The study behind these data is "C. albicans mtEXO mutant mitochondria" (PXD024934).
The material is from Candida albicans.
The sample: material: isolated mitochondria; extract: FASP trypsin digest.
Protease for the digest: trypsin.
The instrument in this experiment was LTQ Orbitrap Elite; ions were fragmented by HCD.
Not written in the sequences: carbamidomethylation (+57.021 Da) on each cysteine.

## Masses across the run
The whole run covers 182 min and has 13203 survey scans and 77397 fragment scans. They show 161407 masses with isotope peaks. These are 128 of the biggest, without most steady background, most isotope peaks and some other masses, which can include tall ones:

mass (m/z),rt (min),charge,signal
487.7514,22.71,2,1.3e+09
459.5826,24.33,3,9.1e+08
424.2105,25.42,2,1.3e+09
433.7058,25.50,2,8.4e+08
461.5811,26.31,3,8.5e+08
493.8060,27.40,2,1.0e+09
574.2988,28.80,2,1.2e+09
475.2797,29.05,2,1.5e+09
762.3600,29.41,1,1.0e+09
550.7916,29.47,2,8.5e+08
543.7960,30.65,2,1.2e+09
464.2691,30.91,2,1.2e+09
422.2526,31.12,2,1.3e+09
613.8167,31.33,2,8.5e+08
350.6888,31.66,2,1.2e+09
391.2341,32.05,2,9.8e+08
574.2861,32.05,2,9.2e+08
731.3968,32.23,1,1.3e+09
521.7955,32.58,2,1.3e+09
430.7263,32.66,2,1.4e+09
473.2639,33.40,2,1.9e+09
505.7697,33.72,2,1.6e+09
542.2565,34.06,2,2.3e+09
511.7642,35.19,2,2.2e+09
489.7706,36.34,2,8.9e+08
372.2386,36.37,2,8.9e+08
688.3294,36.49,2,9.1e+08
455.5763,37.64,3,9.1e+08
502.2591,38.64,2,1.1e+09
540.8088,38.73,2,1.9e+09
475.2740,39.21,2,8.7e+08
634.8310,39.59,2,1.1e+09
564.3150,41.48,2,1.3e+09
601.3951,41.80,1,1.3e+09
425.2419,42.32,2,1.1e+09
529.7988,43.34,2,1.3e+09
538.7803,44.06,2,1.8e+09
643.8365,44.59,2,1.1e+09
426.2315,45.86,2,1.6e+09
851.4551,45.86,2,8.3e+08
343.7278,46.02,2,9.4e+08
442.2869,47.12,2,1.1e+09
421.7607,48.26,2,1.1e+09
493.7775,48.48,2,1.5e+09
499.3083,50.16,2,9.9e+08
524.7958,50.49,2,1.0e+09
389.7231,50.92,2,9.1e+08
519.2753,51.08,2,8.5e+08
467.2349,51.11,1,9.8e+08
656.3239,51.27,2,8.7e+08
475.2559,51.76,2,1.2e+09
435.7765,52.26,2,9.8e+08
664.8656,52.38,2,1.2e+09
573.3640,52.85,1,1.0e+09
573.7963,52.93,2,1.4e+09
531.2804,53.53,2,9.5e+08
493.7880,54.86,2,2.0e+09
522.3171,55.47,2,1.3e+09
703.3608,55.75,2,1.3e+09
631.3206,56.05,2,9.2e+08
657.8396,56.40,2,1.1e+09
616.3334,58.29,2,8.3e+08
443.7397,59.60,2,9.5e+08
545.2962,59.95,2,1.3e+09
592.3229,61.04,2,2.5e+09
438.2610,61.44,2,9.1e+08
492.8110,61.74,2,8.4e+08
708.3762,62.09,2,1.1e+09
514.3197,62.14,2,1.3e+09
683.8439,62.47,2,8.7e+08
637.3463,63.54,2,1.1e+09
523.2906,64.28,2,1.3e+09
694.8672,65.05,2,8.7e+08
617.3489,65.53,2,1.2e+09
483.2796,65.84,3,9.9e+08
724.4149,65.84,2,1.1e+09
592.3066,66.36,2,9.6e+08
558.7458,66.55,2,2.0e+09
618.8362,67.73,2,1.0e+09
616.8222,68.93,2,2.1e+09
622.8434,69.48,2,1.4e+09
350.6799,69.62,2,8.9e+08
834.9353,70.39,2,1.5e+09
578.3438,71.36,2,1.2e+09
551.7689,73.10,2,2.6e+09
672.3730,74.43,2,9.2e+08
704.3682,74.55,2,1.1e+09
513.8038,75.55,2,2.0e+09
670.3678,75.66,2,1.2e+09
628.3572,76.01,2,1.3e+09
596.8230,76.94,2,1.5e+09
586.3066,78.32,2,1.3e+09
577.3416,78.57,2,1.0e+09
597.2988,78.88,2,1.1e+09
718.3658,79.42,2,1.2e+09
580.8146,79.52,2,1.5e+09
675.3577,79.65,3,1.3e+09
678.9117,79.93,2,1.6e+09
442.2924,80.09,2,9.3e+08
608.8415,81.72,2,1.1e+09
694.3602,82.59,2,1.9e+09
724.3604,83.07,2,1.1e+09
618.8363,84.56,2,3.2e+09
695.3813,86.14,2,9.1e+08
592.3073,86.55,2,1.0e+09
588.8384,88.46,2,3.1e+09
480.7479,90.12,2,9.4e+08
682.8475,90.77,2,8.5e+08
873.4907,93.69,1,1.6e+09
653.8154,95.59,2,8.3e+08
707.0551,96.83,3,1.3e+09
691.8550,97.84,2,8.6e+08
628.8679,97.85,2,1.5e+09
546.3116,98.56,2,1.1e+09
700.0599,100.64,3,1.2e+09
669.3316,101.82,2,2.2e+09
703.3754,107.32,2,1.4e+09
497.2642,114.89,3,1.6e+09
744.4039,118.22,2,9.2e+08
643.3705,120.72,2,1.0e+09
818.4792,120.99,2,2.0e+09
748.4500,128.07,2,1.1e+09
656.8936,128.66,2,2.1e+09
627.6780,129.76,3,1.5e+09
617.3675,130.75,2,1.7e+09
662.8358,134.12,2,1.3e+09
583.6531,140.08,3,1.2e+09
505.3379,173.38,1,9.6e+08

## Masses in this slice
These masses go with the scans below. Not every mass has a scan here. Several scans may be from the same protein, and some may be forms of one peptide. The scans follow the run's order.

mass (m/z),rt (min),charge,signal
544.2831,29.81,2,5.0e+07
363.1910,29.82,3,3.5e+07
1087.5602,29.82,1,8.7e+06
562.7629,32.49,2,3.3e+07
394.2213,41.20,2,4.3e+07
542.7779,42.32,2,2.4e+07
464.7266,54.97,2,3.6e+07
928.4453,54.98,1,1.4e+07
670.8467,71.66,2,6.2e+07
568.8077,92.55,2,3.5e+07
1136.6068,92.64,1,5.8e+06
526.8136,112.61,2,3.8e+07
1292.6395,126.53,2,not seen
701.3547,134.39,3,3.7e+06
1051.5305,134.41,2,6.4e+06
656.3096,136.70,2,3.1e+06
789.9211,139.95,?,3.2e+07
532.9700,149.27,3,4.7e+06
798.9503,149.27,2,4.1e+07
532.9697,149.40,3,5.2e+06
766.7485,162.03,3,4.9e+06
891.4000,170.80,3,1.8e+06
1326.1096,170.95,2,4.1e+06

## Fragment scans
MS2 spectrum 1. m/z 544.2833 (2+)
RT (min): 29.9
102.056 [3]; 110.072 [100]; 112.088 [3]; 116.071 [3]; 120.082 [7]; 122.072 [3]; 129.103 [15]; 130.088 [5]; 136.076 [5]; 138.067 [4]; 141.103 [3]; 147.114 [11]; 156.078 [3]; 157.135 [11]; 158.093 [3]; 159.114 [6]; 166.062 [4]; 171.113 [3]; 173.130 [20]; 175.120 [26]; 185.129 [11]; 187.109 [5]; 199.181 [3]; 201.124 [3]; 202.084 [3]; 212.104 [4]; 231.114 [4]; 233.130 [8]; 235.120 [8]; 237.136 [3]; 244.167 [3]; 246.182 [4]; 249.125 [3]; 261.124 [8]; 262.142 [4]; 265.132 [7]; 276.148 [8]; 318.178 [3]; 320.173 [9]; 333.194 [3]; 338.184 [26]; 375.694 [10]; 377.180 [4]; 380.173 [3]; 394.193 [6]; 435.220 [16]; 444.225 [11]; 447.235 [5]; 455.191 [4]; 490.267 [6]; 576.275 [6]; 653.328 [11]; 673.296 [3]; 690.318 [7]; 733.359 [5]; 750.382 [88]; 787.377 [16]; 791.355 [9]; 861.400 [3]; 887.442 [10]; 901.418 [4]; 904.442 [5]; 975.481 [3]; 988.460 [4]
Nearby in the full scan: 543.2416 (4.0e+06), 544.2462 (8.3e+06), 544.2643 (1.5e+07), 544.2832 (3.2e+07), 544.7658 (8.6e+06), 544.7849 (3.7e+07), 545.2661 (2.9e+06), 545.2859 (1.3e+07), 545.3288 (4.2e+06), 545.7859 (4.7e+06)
Explained peaks: 175.12 [y1] | 377.18 [y3] | 490.27 [y4] | 653.33 [y5] | 750.38 [y6] | 375.69 [y6(2+)] | 887.44 [y7] | 444.23 [y7(2+)] | 201.12 [b2] | 338.18 [b3] | 158.09 [y1-NH3] | 733.36 [y6-NH3] | 435.22 [y7-H2O(2+)] | 320.17 [b3-H2O] | 173.13 [a2] | 233.13 [int. PY-CO] | 235.12 [int. HP] | 237.14 [int. VH] | 261.12 [int. PY] | 110.07 [imm H] | 112.09 [imm R-NH3] | 136.08 [imm Y]
Plausible peptides:
- TVHPYLSDR	confident, 99%
Source protein: RNA-binding protein RMD9, mitochondrial (RMD9, Q5A2V2)
Probably co-isolated: VSNPNENWK, charge 2, m/z 544.26; its peaks: 147.11 [y1] | 187.11 [b2] | 333.19 [y2] | 447.24 [y3] | 787.38 [y6] | 901.42 [y7] | 988.46 [y8]

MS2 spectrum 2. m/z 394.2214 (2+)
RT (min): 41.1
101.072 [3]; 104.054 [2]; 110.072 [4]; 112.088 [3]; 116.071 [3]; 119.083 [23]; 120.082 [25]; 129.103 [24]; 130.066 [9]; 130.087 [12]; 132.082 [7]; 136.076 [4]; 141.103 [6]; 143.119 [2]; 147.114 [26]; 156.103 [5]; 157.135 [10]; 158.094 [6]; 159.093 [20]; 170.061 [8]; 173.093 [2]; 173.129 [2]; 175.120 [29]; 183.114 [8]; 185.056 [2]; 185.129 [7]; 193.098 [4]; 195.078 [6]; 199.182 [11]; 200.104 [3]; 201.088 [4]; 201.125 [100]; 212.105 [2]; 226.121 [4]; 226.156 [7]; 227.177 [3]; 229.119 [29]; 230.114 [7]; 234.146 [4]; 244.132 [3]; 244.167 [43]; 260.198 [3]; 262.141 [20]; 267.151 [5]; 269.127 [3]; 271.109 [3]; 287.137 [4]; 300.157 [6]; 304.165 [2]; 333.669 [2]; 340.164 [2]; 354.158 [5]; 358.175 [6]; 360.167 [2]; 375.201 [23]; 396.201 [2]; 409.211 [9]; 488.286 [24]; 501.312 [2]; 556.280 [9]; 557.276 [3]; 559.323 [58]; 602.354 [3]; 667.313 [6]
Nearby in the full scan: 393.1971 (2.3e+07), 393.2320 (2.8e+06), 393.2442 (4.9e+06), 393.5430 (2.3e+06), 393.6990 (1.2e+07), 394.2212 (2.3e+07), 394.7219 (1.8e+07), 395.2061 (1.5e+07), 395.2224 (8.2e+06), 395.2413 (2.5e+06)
Explained peaks: 175.12 [y1] | 304.17 [y2] | 375.20 [y3] | 488.29 [y4] | 559.32 [y5] | 229.12 [b2] | 300.16 [b3] | 158.09 [y1-NH3] | 287.14 [y2-NH3] | 358.18 [y3-NH3] | 201.13 [a2] | 157.14 [int. LA-CO] | 173.09 [int. AE-CO] | 185.13 [int. LA] | 201.09 [int. AE] | 112.09 [imm R-NH3]
Plausible peptides:
- DLAIAER	leaning, 80%
Source protein: RNA-binding protein RMD9, mitochondrial (RMD9, Q5A2V2), if the peptide is right

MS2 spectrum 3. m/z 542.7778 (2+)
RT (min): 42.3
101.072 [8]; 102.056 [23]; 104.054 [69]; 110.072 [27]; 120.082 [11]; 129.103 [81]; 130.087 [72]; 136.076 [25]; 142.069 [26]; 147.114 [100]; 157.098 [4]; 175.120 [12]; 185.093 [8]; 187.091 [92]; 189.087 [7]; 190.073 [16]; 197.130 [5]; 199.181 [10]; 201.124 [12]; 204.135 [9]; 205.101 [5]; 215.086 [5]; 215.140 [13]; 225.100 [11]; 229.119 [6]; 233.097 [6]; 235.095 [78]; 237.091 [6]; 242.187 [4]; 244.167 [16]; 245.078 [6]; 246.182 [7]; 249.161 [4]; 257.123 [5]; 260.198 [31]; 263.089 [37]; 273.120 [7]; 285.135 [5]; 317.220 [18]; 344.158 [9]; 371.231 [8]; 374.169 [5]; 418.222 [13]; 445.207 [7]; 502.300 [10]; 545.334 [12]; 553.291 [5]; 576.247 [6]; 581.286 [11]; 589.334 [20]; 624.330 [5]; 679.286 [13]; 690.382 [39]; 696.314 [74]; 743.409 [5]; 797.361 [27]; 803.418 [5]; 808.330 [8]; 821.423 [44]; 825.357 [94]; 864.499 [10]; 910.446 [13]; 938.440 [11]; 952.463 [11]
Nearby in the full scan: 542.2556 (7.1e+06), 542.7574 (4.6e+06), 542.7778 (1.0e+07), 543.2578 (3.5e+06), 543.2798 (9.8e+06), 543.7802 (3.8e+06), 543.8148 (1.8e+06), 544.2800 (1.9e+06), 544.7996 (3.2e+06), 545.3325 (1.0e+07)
Explained peaks: 147.11 [y1] | 260.20 [y2] | 418.22 [b3] | 581.29 [b4] | 696.31 [b5] | 825.36 [b6] | 938.44 [b7] | 129.10 [y1-H2O] | 130.09 [y1-NH3] | 242.19 [y2-H2O] | 371.23 [y3-H2O] | 679.29 [b5-NH3] | 808.33 [b6-NH3] | 553.29 [a4] | 797.36 [a6] | 910.45 [a7] | 102.06 [imm E] | 120.08 [imm F] | 136.08 [imm Y]
Plausible peptides:
- RFNYDEIK	confident, 99%
Source protein: RNA-binding protein RMD9, mitochondrial (RMD9, Q5A2V2)
Probably co-isolated: MMMTSGQAVK, charge 2, m/z 542.26; its peaks: 246.18 [y2] | 263.09 [b2] | 317.22 [y3] | 502.30 [y5] | 589.33 [y6] | 690.38 [y7] | 821.42 [y8] | 952.46 [y9]

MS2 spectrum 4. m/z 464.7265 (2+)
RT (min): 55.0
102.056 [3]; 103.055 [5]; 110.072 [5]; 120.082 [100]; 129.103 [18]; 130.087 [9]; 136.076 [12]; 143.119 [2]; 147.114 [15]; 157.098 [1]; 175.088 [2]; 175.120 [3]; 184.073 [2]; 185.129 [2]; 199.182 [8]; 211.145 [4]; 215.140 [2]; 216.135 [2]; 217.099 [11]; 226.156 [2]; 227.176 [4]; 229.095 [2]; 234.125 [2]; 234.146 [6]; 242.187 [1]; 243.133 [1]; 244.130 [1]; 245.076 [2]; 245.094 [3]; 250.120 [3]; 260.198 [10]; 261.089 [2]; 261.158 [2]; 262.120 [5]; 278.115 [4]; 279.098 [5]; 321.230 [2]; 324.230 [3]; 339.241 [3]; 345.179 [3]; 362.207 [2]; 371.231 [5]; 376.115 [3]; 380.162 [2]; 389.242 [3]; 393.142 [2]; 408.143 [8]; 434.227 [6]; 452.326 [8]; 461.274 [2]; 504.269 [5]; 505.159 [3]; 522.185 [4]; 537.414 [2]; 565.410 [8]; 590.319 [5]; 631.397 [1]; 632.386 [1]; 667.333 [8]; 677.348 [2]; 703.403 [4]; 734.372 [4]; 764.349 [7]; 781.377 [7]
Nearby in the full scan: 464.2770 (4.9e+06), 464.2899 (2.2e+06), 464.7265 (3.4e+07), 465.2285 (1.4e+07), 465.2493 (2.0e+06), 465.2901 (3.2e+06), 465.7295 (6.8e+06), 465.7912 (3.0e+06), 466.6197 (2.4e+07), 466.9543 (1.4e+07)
Against scan 3, this peptide measures about 156.10 Da lighter. The peaks in common include scan 3's y1 and y2. Moved by the same mass: scan 3's b3 to 262.12 (b2 here).
Explained peaks: 147.11 [y1] | 260.20 [y2] | 389.24 [y3] | 504.27 [y4] | 667.33 [y5] | 781.38 [y6] | 262.12 [b2] | 129.10 [y1-H2O] | 130.09 [y1-NH3] | 242.19 [y2-H2O] | 371.23 [y3-H2O] | 764.35 [y6-NH3] | 245.09 [b2-NH3] | 234.13 [a2] | 215.14 [int. EI-CO] | 243.13 [int. EI] | 245.08 [int. DE] | 250.12 [int. NY-CO] | 278.12 [int. NY] | 279.10 [int. YD] | 393.14 [int. NYD] | 408.14 [int. YDE] | 522.19 [int. NYDE] | 102.06 [imm E] | 120.08 [imm F] | 136.08 [imm Y]
Plausible peptides:
- FNYDEIK	confident, 99%
Source protein: RNA-binding protein RMD9, mitochondrial (RMD9, Q5A2V2)

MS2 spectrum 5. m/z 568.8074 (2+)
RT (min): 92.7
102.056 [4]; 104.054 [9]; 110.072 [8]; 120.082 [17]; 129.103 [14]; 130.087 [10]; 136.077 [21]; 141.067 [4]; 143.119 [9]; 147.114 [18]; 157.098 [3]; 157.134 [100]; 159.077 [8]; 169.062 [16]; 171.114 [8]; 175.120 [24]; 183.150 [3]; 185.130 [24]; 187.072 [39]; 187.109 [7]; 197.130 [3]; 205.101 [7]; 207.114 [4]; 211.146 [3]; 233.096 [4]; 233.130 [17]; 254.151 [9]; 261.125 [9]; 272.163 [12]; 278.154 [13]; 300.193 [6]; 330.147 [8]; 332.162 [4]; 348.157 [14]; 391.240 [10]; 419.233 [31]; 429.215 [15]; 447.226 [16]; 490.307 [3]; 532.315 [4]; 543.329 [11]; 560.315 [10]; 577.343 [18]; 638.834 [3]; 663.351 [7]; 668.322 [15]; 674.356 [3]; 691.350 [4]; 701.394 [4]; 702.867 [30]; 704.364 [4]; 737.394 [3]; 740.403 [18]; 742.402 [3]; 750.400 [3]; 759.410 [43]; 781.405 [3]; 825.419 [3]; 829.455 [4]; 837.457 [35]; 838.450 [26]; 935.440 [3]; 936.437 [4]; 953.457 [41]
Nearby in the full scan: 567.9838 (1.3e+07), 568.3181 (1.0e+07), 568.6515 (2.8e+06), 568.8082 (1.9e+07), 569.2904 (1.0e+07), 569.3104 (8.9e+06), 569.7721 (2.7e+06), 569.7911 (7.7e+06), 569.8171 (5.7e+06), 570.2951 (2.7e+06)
Explained peaks: 147.11 [y1] | 278.15 [y2] | 391.24 [y3] | 490.31 [y4] | 577.34 [y5] | 740.40 [y6] | 837.46 [y7] | 419.23 [y7(2+)] | 187.07 [b2] | 129.10 [y1-H2O] | 130.09 [y1-NH3] | 261.13 [y2-NH3] | 560.32 [y5-NH3] | 169.06 [b2-H2O] | 102.06 [a1] | 159.08 [a2] | 272.16 [a3] | 300.19 [int. SVI] | 330.15 [int. PYS-H2O] | 348.16 [int. PYS] | 447.23 [int. PYSV] | 691.35 [int. PYSVIM] | 104.05 [imm M] | 136.08 [imm Y]
Plausible peptides:
- EGLPYSVIMK	confident, 99%
Source protein: RNA-binding protein RMD9, mitochondrial (RMD9, Q5A2V2)

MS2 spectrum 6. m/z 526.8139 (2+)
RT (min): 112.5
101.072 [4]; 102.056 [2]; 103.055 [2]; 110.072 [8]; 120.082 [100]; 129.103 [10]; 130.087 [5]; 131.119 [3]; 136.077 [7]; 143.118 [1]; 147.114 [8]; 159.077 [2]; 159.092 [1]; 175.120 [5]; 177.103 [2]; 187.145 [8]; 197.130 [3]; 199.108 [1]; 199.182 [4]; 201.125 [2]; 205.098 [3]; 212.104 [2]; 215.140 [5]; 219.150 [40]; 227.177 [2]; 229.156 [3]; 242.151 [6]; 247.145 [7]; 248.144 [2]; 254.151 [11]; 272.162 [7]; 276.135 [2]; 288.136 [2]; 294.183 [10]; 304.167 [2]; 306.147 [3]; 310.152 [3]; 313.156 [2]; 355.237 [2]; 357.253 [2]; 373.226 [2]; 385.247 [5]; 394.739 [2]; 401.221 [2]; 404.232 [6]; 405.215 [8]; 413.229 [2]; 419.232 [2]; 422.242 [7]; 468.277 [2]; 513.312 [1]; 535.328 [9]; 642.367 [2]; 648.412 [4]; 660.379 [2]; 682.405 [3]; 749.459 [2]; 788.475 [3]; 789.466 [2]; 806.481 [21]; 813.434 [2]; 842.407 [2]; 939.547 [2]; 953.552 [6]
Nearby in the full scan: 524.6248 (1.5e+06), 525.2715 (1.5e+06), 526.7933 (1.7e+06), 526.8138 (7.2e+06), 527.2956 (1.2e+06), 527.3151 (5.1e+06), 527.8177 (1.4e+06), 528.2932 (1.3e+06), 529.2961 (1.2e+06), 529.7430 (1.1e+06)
Explained peaks: 147.11 [y1] | 294.18 [y2] | 422.24 [y3] | 535.33 [y4] | 648.41 [y5] | 749.46 [y6] | 806.48 [y7] | 953.55 [y8] | 247.15 [b2] | 304.17 [b3] | 405.22 [b4] | 129.10 [y1-H2O] | 130.09 [y1-NH3] | 404.23 [y3-H2O] | 788.48 [y7-H2O] | 394.74 [y7-H2O(2+)] | 468.28 [y8-H2O(2+)] | 219.15 [a2] | 159.08 [int. GT] | 177.10 [int. FG-CO] | 187.15 [int. TL-CO] | 197.13 [int. TL-H2O] | 199.18 [int. LL-CO] | 205.10 [int. FG] | 215.14 [int. TL] | 227.18 [int. LL] | 242.15 [int. LQ] | 254.15 [int. GTL-H2O] | 272.16 [int. GTL] | 276.14 [int. QF] | 288.14 [int. FGT-H2O] | 306.15 [int. FGT] | 355.24 [int. LLQ] | 385.25 [int. GTLL] | 419.23 [int. FGTL] | 101.07 [imm Q] | 120.08 [imm F]
Plausible peptides:
- VFGTLLQFK	confident, 99%
Source protein: RNA-binding protein RMD9, mitochondrial (RMD9, Q5A2V2)

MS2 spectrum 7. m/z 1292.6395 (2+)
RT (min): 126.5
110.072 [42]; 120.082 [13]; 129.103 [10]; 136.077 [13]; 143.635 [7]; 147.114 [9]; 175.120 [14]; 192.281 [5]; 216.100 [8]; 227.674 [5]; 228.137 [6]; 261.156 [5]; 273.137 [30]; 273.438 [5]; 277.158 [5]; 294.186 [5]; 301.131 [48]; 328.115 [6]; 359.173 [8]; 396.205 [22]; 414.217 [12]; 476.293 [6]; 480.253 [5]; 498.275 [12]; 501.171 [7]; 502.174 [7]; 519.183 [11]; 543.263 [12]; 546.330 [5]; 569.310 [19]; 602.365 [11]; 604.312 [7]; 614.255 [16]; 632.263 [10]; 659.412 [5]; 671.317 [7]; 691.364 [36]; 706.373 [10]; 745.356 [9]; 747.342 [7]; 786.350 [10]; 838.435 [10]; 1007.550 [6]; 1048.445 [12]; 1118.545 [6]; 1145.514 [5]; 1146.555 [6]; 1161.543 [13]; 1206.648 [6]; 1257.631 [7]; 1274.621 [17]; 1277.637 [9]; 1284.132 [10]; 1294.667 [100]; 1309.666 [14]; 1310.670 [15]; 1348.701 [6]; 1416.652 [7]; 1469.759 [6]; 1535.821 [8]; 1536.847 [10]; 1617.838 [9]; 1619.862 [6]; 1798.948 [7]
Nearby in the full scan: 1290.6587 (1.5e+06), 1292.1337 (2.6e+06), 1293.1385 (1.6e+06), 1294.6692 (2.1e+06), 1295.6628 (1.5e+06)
Explained peaks: 147.11 [y1] | 294.19 [y2] | 498.28 [y4] | 569.31 [y5] | 706.37 [y6] | 1007.55 [y9] | 1309.67 [y12] | 1535.82 [y14] | 301.13 [b2] | 414.22 [b3] | 543.26 [b4] | 671.32 [b5] | 786.35 [b6] | 1048.45 [b8] | 1161.54 [b9] | 1274.62 [b10] | 129.10 [y1-H2O] | 277.16 [y2-NH3] | 396.21 [b3-H2O] | 273.14 [a2] | 216.10 [int. SQ] | 110.07 [imm H] | 120.08 [imm F] | 136.08 [imm Y] | 1310.67 [y12 iso1]
Plausible peptides:
- HYLEQDFDLISSQSTLHAGFFK as its M+1 isotope	confident, 99%
Source protein: RNA-binding protein RMD9, mitochondrial (RMD9, Q5A2V2)

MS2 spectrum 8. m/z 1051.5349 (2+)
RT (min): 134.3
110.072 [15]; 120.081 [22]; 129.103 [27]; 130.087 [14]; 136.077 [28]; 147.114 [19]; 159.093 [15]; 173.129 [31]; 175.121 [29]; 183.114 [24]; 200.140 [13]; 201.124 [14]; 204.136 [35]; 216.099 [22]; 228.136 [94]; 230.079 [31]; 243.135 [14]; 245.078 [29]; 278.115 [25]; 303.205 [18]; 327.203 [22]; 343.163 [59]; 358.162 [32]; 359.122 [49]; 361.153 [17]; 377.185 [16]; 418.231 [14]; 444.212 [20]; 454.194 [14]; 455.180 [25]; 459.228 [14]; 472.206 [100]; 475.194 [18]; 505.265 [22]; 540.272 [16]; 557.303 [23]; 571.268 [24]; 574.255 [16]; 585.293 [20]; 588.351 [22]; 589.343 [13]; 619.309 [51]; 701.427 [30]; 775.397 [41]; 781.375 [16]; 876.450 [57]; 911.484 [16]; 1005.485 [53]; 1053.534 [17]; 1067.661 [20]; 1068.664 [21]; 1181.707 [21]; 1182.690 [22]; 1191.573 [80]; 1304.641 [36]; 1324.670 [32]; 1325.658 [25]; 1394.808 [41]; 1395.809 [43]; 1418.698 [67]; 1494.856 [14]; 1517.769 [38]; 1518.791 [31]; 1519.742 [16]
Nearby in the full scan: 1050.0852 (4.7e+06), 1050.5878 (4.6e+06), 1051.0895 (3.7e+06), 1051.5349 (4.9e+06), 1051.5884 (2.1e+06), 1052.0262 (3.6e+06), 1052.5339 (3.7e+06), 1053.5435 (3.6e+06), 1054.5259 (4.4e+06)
Explained peaks: 147.11 [y1] | 204.14 [y2] | 303.21 [y3] | 418.23 [y4] | 505.27 [y5] | 619.31 [y6] | 775.40 [y8] | 876.45 [y9] | 1005.49 [y10] | 1191.57 [y11] | 1418.70 [y13] | 1517.77 [y14] | 228.14 [b2] | 343.16 [b3] | 472.21 [b4] | 585.29 [b5] | 911.48 [b8] | 129.10 [y1-H2O] | 130.09 [y1-NH3] | 454.19 [b4-H2O] | 455.18 [b4-NH3] | 781.38 [b7-NH3] | 200.14 [a2] | 444.21 [a4] | 230.08 [int. ND] | 243.14 [int. EI] | 245.08 [int. DE] | 327.20 [int. IVN] | 358.16 [int. DEI] | 359.12 [int. NDE] | 159.09 [imm W]
Plausible peptides:
- LNDEIVNLWETGVNSDVGK	fairly confident, 90%
Source protein: RNA-binding protein RMD9, mitochondrial (RMD9, Q5A2V2)

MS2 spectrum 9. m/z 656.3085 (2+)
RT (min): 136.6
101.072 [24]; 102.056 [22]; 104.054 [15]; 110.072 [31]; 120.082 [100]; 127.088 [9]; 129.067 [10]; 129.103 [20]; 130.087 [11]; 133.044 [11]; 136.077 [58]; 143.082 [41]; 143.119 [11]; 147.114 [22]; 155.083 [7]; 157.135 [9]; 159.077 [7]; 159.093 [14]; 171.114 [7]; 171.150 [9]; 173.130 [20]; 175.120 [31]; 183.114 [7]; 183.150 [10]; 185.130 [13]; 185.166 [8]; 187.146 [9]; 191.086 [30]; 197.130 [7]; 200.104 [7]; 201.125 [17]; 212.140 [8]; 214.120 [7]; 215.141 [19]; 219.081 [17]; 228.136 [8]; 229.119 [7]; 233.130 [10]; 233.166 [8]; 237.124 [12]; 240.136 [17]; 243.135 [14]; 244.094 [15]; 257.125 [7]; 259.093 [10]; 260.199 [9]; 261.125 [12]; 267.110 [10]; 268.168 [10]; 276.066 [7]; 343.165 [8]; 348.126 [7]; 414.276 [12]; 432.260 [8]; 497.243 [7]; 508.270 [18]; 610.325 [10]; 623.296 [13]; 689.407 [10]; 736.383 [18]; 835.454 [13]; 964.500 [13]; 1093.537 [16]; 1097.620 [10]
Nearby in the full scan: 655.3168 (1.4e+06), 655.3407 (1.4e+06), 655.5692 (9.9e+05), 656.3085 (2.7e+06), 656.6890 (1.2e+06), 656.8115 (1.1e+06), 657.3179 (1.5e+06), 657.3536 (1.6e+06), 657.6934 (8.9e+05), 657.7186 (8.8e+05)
Explained peaks: 175.12 [y1] | 508.27 [y3] | 623.30 [y4] | 736.38 [y5] | 835.45 [y6] | 964.50 [y7] | 1093.54 [y8] | 219.08 [b2] | 348.13 [b3] | 191.09 [a2] | 102.06 [imm E] | 104.05 [imm M] | 120.08 [imm F] | 159.09 [imm W]
Plausible peptides:
- SMEEVIDFWR	confident, 99%
Source protein: RNA-binding protein RMD9, mitochondrial (RMD9, Q5A2V2)

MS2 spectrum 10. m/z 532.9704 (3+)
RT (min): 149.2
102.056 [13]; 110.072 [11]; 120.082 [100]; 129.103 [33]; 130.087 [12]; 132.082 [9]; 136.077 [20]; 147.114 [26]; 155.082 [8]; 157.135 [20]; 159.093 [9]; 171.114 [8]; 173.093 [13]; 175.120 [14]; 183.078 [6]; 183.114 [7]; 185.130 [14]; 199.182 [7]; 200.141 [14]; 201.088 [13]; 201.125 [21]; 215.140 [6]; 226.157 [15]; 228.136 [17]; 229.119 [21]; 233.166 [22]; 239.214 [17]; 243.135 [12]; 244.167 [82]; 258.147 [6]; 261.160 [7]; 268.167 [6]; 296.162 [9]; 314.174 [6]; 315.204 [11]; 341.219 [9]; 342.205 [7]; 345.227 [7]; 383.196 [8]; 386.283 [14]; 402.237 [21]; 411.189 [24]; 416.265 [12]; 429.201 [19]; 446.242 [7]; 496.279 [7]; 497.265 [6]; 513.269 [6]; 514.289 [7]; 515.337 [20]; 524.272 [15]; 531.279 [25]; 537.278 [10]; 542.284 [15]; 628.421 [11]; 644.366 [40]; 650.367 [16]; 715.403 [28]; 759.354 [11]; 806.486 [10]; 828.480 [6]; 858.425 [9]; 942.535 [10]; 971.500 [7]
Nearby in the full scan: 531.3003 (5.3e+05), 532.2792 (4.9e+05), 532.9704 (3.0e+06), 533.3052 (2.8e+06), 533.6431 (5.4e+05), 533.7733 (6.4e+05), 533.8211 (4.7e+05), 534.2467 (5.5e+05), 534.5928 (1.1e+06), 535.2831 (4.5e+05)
Explained peaks: 147.11 [y1] | 244.17 [y2] | 315.20 [y3] | 402.24 [y4] | 531.28 [y5] | 644.37 [y6] | 715.40 [y7] | 828.48 [y8] | 942.54 [y9] | 201.09 [b2] | 314.17 [b3] | 429.20 [b4] | 542.28 [b5] | 129.10 [y1-H2O] | 130.09 [y1-NH3] | 226.16 [y2-H2O] | 513.27 [y5-H2O] | 183.08 [b2-H2O] | 296.16 [b3-H2O] | 411.19 [b4-H2O] | 524.27 [b5-H2O] | 102.06 [a1] | 173.09 [a2] | 514.29 [a5] | 341.22 [int. LLN] | 342.21 [int. IDL]
Plausible peptides:
- EAIDLLNLAIESAPK	confident, 99%
Source protein: RNA-binding protein RMD9, mitochondrial (RMD9, Q5A2V2)

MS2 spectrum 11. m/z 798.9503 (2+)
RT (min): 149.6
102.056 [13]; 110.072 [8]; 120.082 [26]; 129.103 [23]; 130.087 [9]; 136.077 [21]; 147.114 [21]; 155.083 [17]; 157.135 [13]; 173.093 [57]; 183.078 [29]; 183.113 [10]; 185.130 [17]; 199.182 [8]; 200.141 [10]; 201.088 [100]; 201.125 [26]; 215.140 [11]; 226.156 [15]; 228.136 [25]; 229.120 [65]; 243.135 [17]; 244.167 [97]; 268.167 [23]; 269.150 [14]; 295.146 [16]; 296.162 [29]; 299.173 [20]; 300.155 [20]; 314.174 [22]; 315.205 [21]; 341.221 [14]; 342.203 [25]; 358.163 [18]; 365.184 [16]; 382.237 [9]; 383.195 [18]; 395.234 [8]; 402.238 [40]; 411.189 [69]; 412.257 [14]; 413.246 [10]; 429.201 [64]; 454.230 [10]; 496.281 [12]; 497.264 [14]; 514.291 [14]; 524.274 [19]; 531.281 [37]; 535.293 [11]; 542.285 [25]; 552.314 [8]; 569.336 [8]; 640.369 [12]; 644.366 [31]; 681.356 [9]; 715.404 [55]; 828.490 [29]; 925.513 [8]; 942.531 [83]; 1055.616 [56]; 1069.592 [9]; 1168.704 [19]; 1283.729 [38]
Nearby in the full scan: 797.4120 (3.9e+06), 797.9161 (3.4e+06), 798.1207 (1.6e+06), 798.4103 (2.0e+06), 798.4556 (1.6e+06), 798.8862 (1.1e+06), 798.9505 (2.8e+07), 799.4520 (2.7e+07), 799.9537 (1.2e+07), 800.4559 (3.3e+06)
The same neutral mass as scan 10, at another charge and at about the same time. Shared peaks include scan 10's y2, y3, y4, y5, y6, y7, y8 and y9.
Explained peaks: 147.11 [y1] | 244.17 [y2] | 315.21 [y3] | 402.24 [y4] | 531.28 [y5] | 644.37 [y6] | 715.40 [y7] | 828.49 [y8] | 942.53 [y9] | 1055.62 [y10] | 1168.70 [y11] | 1283.73 [y12] | 201.09 [b2] | 314.17 [b3] | 429.20 [b4] | 542.29 [b5] | 129.10 [y1-H2O] | 130.09 [y1-NH3] | 226.16 [y2-H2O] | 925.51 [y9-NH3] | 183.08 [b2-H2O] | 296.16 [b3-H2O] | 411.19 [b4-H2O] | 524.27 [b5-H2O] | 102.06 [a1] | 173.09 [a2] | 514.29 [a5] | 157.14 [int. AI-CO] | 185.13 [int. AI] | 200.14 [int. LN-CO] | 201.13 [int. ID-CO] | 215.14 [int. IE-CO] | 228.14 [int. LN] | 229.12 [int. ID] | 243.14 [int. IE] | 299.17 [int. NLA] | 300.16 [int. AID] | 341.22 [int. LLN] | 342.20 [int. IDL] | 412.26 [int. LNLA]
Plausible peptides:
- EAIDLLNLAIESAPK	confident, 99%
Source protein: RNA-binding protein RMD9, mitochondrial (RMD9, Q5A2V2)

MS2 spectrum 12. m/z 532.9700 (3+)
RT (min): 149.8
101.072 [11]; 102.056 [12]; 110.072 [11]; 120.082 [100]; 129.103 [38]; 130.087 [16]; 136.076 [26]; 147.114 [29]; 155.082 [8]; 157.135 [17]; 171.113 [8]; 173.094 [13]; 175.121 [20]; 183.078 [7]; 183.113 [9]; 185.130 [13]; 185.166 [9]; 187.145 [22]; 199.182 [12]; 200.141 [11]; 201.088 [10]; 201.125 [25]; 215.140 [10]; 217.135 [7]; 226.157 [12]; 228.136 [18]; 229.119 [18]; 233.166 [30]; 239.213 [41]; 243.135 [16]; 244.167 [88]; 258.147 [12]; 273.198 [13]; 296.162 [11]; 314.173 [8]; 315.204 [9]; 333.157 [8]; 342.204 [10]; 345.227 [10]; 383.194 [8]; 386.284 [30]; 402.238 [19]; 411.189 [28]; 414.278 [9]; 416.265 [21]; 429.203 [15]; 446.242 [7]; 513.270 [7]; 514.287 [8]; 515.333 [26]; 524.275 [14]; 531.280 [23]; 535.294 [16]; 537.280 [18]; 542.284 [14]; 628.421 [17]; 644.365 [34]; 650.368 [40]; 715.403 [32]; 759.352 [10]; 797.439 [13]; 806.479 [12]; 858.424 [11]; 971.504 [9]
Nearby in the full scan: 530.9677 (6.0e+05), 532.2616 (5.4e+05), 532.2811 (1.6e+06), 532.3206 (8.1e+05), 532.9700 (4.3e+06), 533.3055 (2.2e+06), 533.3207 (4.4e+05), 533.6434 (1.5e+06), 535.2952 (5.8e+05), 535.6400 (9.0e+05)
Same precursor as scan 10. Shared peaks include scan 10's b5, y1, y2, y3, y4, y5, y6 and y7.
Explained peaks: 147.11 [y1] | 244.17 [y2] | 315.20 [y3] | 402.24 [y4] | 531.28 [y5] | 644.37 [y6] | 715.40 [y7] | 201.09 [b2] | 314.17 [b3] | 429.20 [b4] | 542.28 [b5] | 129.10 [y1-H2O] | 130.09 [y1-NH3] | 226.16 [y2-H2O] | 513.27 [y5-H2O] | 183.08 [b2-H2O] | 296.16 [b3-H2O] | 411.19 [b4-H2O] | 524.28 [b5-H2O] | 102.06 [a1] | 173.09 [a2] | 514.29 [a5] | 342.20 [int. IDL]
Plausible peptides:
- EAIDLLNLAIESAPK	confident, 99%
Source protein: RNA-binding protein RMD9, mitochondrial (RMD9, Q5A2V2)

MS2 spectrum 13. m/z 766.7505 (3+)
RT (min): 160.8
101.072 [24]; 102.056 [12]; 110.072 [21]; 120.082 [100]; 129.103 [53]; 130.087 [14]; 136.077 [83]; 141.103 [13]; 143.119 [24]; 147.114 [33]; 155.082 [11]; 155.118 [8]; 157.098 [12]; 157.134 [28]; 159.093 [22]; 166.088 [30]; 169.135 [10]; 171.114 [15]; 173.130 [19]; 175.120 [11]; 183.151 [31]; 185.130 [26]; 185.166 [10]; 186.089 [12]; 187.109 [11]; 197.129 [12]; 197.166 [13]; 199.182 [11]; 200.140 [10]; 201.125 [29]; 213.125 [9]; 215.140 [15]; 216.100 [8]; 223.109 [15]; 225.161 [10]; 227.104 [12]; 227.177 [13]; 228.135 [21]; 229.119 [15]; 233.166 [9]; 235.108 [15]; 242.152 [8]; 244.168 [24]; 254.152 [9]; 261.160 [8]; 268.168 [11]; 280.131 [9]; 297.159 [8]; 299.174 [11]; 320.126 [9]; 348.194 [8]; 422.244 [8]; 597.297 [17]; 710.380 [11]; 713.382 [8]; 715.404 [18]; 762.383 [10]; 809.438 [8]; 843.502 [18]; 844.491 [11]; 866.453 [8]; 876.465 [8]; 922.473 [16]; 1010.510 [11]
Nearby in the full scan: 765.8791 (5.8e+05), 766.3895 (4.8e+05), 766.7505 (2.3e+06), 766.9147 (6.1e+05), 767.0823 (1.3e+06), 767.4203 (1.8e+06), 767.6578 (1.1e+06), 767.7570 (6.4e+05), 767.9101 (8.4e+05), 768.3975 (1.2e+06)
Relative to scan 10, the neutral mass is about 701.34 Da heavier. Recurring here: scan 10's y1, y2 and y7.
Explained peaks: 147.11 [y1] | 244.17 [y2] | 715.40 [y7] | 129.10 [y1-H2O] | 130.09 [y1-NH3] | 102.06 [imm E] | 136.08 [imm Y]
Plausible peptides:
- YPEPSKEAIDLLNLAIESAPK	tentative, 60%
Source protein: RNA-binding protein RMD9, mitochondrial (RMD9, Q5A2V2), if the peptide is right

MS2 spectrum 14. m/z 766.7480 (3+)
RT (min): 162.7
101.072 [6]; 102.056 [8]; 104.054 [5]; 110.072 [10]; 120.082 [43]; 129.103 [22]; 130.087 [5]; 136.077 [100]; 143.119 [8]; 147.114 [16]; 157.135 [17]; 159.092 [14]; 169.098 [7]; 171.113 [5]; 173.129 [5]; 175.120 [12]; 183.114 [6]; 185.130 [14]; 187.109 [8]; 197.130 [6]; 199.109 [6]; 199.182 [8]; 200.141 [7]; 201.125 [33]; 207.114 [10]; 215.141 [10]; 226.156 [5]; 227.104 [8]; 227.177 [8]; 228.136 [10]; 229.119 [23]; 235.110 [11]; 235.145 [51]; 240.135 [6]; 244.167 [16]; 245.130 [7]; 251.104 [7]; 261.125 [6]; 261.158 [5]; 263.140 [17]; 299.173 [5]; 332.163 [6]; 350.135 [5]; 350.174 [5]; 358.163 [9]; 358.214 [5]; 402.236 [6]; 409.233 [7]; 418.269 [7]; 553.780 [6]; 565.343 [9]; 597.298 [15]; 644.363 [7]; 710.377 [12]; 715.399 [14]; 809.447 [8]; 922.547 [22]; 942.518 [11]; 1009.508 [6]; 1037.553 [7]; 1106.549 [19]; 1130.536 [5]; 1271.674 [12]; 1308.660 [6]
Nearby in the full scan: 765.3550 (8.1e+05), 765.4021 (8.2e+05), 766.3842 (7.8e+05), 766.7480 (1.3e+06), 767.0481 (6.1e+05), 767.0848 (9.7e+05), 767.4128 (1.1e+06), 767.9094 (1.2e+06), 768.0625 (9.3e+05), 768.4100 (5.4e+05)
Relative to scan 10, this peptide measures about 701.33 Da heavier. Shared peaks include that scan's y1, y2, y4, y6, y7 and y9. Moved by the same mass: scan 10's b4 to 1130.54 (b10 here).
Explained peaks: 147.11 [y1] | 244.17 [y2] | 402.24 [y4] | 644.36 [y6] | 715.40 [y7] | 942.52 [y9] | 261.13 [b2] | 1130.54 [b10] | 129.10 [y1-H2O] | 130.09 [y1-NH3] | 226.16 [y2-H2O] | 299.17 [int. NLA] | 102.06 [imm E] | 136.08 [imm Y]
Plausible peptides:
- YPEPSKEAIDLLNLAIESAPK	fairly confident, 90%
Source protein: RNA-binding protein RMD9, mitochondrial (RMD9, Q5A2V2)
Probably co-isolated: VYSFDPFIFALSK, charge 2, m/z 767.41; its peaks: 263.14 [b2] | 350.17 [b3] | 418.27 [y4] | 922.55 [y8] | 1271.67 [y11]

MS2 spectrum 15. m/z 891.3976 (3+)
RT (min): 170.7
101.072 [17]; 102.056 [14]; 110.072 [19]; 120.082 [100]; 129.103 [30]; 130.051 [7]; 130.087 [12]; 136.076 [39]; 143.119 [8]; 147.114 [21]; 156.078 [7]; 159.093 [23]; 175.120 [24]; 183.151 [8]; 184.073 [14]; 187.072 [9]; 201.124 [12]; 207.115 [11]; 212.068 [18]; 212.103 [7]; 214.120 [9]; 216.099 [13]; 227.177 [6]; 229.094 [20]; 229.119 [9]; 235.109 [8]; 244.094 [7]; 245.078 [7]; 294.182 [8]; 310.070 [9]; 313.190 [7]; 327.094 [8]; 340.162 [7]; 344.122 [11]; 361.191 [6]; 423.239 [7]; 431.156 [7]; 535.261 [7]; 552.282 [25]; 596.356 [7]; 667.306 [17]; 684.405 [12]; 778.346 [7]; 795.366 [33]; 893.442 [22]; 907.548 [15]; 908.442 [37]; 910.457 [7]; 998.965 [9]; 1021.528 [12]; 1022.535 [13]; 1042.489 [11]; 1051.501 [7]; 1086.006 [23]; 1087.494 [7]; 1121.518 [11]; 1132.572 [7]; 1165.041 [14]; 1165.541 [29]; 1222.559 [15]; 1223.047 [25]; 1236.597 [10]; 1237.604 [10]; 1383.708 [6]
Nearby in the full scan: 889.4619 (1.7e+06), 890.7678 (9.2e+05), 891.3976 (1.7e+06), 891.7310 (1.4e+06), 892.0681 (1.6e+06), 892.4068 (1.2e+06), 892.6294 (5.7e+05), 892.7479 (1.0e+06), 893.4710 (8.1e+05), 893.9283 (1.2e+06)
Explained peaks: 175.12 [y1] | 423.24 [y3] | 552.28 [y4] | 667.31 [y5] | 795.37 [y6] | 908.44 [y7] | 1021.53 [y8] | 1383.71 [y11] | 998.97 [y16(2+)] | 1042.49 [y17(2+)] | 1086.01 [y18(2+)] | 1121.52 [y19(2+)] | 1165.04 [y20(2+)] | 1222.56 [y21(2+)] | 229.09 [b2] | 344.12 [b3] | 431.16 [b4] | 535.26 [y4-NH3] | 778.35 [y6-NH3] | 1132.57 [y9-NH3] | 212.07 [b2-NH3] | 327.09 [b3-NH3] | 201.12 [int. SI] | 207.12 [int. SF-CO] | 216.10 [int. SQ] | 227.18 [int. LL] | 235.11 [int. SF] | 244.09 [int. QD] | 245.08 [int. DE] | 101.07 [imm Q] | 102.06 [imm E] | 120.08 [imm F] | 1022.54 [y8 iso1] | 1165.54 [y20(2+) iso1]
Plausible peptides:
- NNDSASSFSIDEFSQLLQDETFR plus a sodium ion in place of a proton (+21.982 Da), site not determined	fairly confident, 90%
Source protein: RNA-binding protein RMD9, mitochondrial (RMD9, Q5A2V2)

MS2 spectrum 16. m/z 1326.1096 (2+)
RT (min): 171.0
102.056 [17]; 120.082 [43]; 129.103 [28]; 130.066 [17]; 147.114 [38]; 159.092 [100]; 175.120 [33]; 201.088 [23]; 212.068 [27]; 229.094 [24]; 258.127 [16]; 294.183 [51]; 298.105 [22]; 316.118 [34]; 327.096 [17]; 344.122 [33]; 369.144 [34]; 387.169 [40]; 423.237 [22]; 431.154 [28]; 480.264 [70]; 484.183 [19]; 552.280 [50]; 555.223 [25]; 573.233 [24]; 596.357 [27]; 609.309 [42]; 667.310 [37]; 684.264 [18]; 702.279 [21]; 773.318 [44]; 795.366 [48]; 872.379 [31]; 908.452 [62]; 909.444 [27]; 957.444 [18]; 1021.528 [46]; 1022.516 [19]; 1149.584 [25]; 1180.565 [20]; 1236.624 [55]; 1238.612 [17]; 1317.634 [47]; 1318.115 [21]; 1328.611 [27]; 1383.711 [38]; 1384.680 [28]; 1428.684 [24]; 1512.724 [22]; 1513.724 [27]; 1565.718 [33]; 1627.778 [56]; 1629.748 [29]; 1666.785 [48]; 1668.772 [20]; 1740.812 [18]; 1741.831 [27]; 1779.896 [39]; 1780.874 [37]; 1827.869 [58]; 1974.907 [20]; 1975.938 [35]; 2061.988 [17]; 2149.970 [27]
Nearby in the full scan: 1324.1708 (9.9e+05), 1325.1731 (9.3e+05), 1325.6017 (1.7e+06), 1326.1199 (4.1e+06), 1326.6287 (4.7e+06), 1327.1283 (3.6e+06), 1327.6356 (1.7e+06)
Explained peaks: 175.12 [y1] | 423.24 [y3] | 552.28 [y4] | 667.31 [y5] | 795.37 [y6] | 908.45 [y7] | 1021.53 [y8] | 1149.58 [y9] | 1236.62 [y10] | 1383.71 [y11] | 1512.72 [y12] | 1627.78 [y13] | 1827.87 [y15] | 2061.99 [y17] | 229.09 [b2] | 344.12 [b3] | 431.15 [b4] | 212.07 [b2-NH3] | 327.10 [b3-NH3] | 484.18 [b5-H2O] | 102.06 [imm E] | 120.08 [imm F] | 1513.72 [y12 iso1]
Plausible peptides:
- NNDSASSFSIDEFSQLLQDETFR as its M+1 isotope	confident, 99%
Source protein: RNA-binding protein RMD9, mitochondrial (RMD9, Q5A2V2)

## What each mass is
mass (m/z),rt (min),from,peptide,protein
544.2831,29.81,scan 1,TVHPYLSDR,RMD9
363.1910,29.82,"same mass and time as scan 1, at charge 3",TVHPYLSDR,RMD9
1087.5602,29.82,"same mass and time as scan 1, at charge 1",TVHPYLSDR,RMD9
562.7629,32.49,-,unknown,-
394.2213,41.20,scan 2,DLAIAER (uncertain),"RMD9, if the peptide is right"
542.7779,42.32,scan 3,RFNYDEIK,RMD9
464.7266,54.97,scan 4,FNYDEIK,RMD9
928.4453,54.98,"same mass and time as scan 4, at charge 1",FNYDEIK,RMD9
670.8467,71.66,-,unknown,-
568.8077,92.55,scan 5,EGLPYSVIMK,RMD9
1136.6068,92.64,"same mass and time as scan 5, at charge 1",EGLPYSVIMK,RMD9
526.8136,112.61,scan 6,VFGTLLQFK,RMD9
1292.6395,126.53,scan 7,HYLEQDFDLISSQSTLHAGFFK as its M+1 isotope,RMD9
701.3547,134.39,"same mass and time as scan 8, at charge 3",LNDEIVNLWETGVNSDVGK,RMD9
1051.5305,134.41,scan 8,LNDEIVNLWETGVNSDVGK,RMD9
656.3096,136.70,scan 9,SMEEVIDFWR,RMD9
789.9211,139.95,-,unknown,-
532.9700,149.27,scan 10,EAIDLLNLAIESAPK,RMD9
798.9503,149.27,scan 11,EAIDLLNLAIESAPK,RMD9
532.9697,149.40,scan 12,EAIDLLNLAIESAPK,RMD9
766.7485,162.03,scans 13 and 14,YPEPSKEAIDLLNLAIESAPK,RMD9
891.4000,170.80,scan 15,"NNDSASSFSIDEFSQLLQDETFR and a sodium ion in place of a proton (+21.982 Da), position not fixed by the fragments",RMD9
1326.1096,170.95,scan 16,NNDSASSFSIDEFSQLLQDETFR as its M+1 isotope,RMD9

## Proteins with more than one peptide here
- Scans 1, 3, 4, 5, 6, 7, 8, 9, 10, 11, 12, 14, 15 and 16: 11 peptides of RNA-binding protein RMD9, mitochondrial (RMD9, Q5A2V2). These scans cover residues 106-128, 203-230, 250-257, 269-277, 343-352, 369-378, 383-404 and 410-430 of its 613 residues. Scans 2 and 13 may belong here too.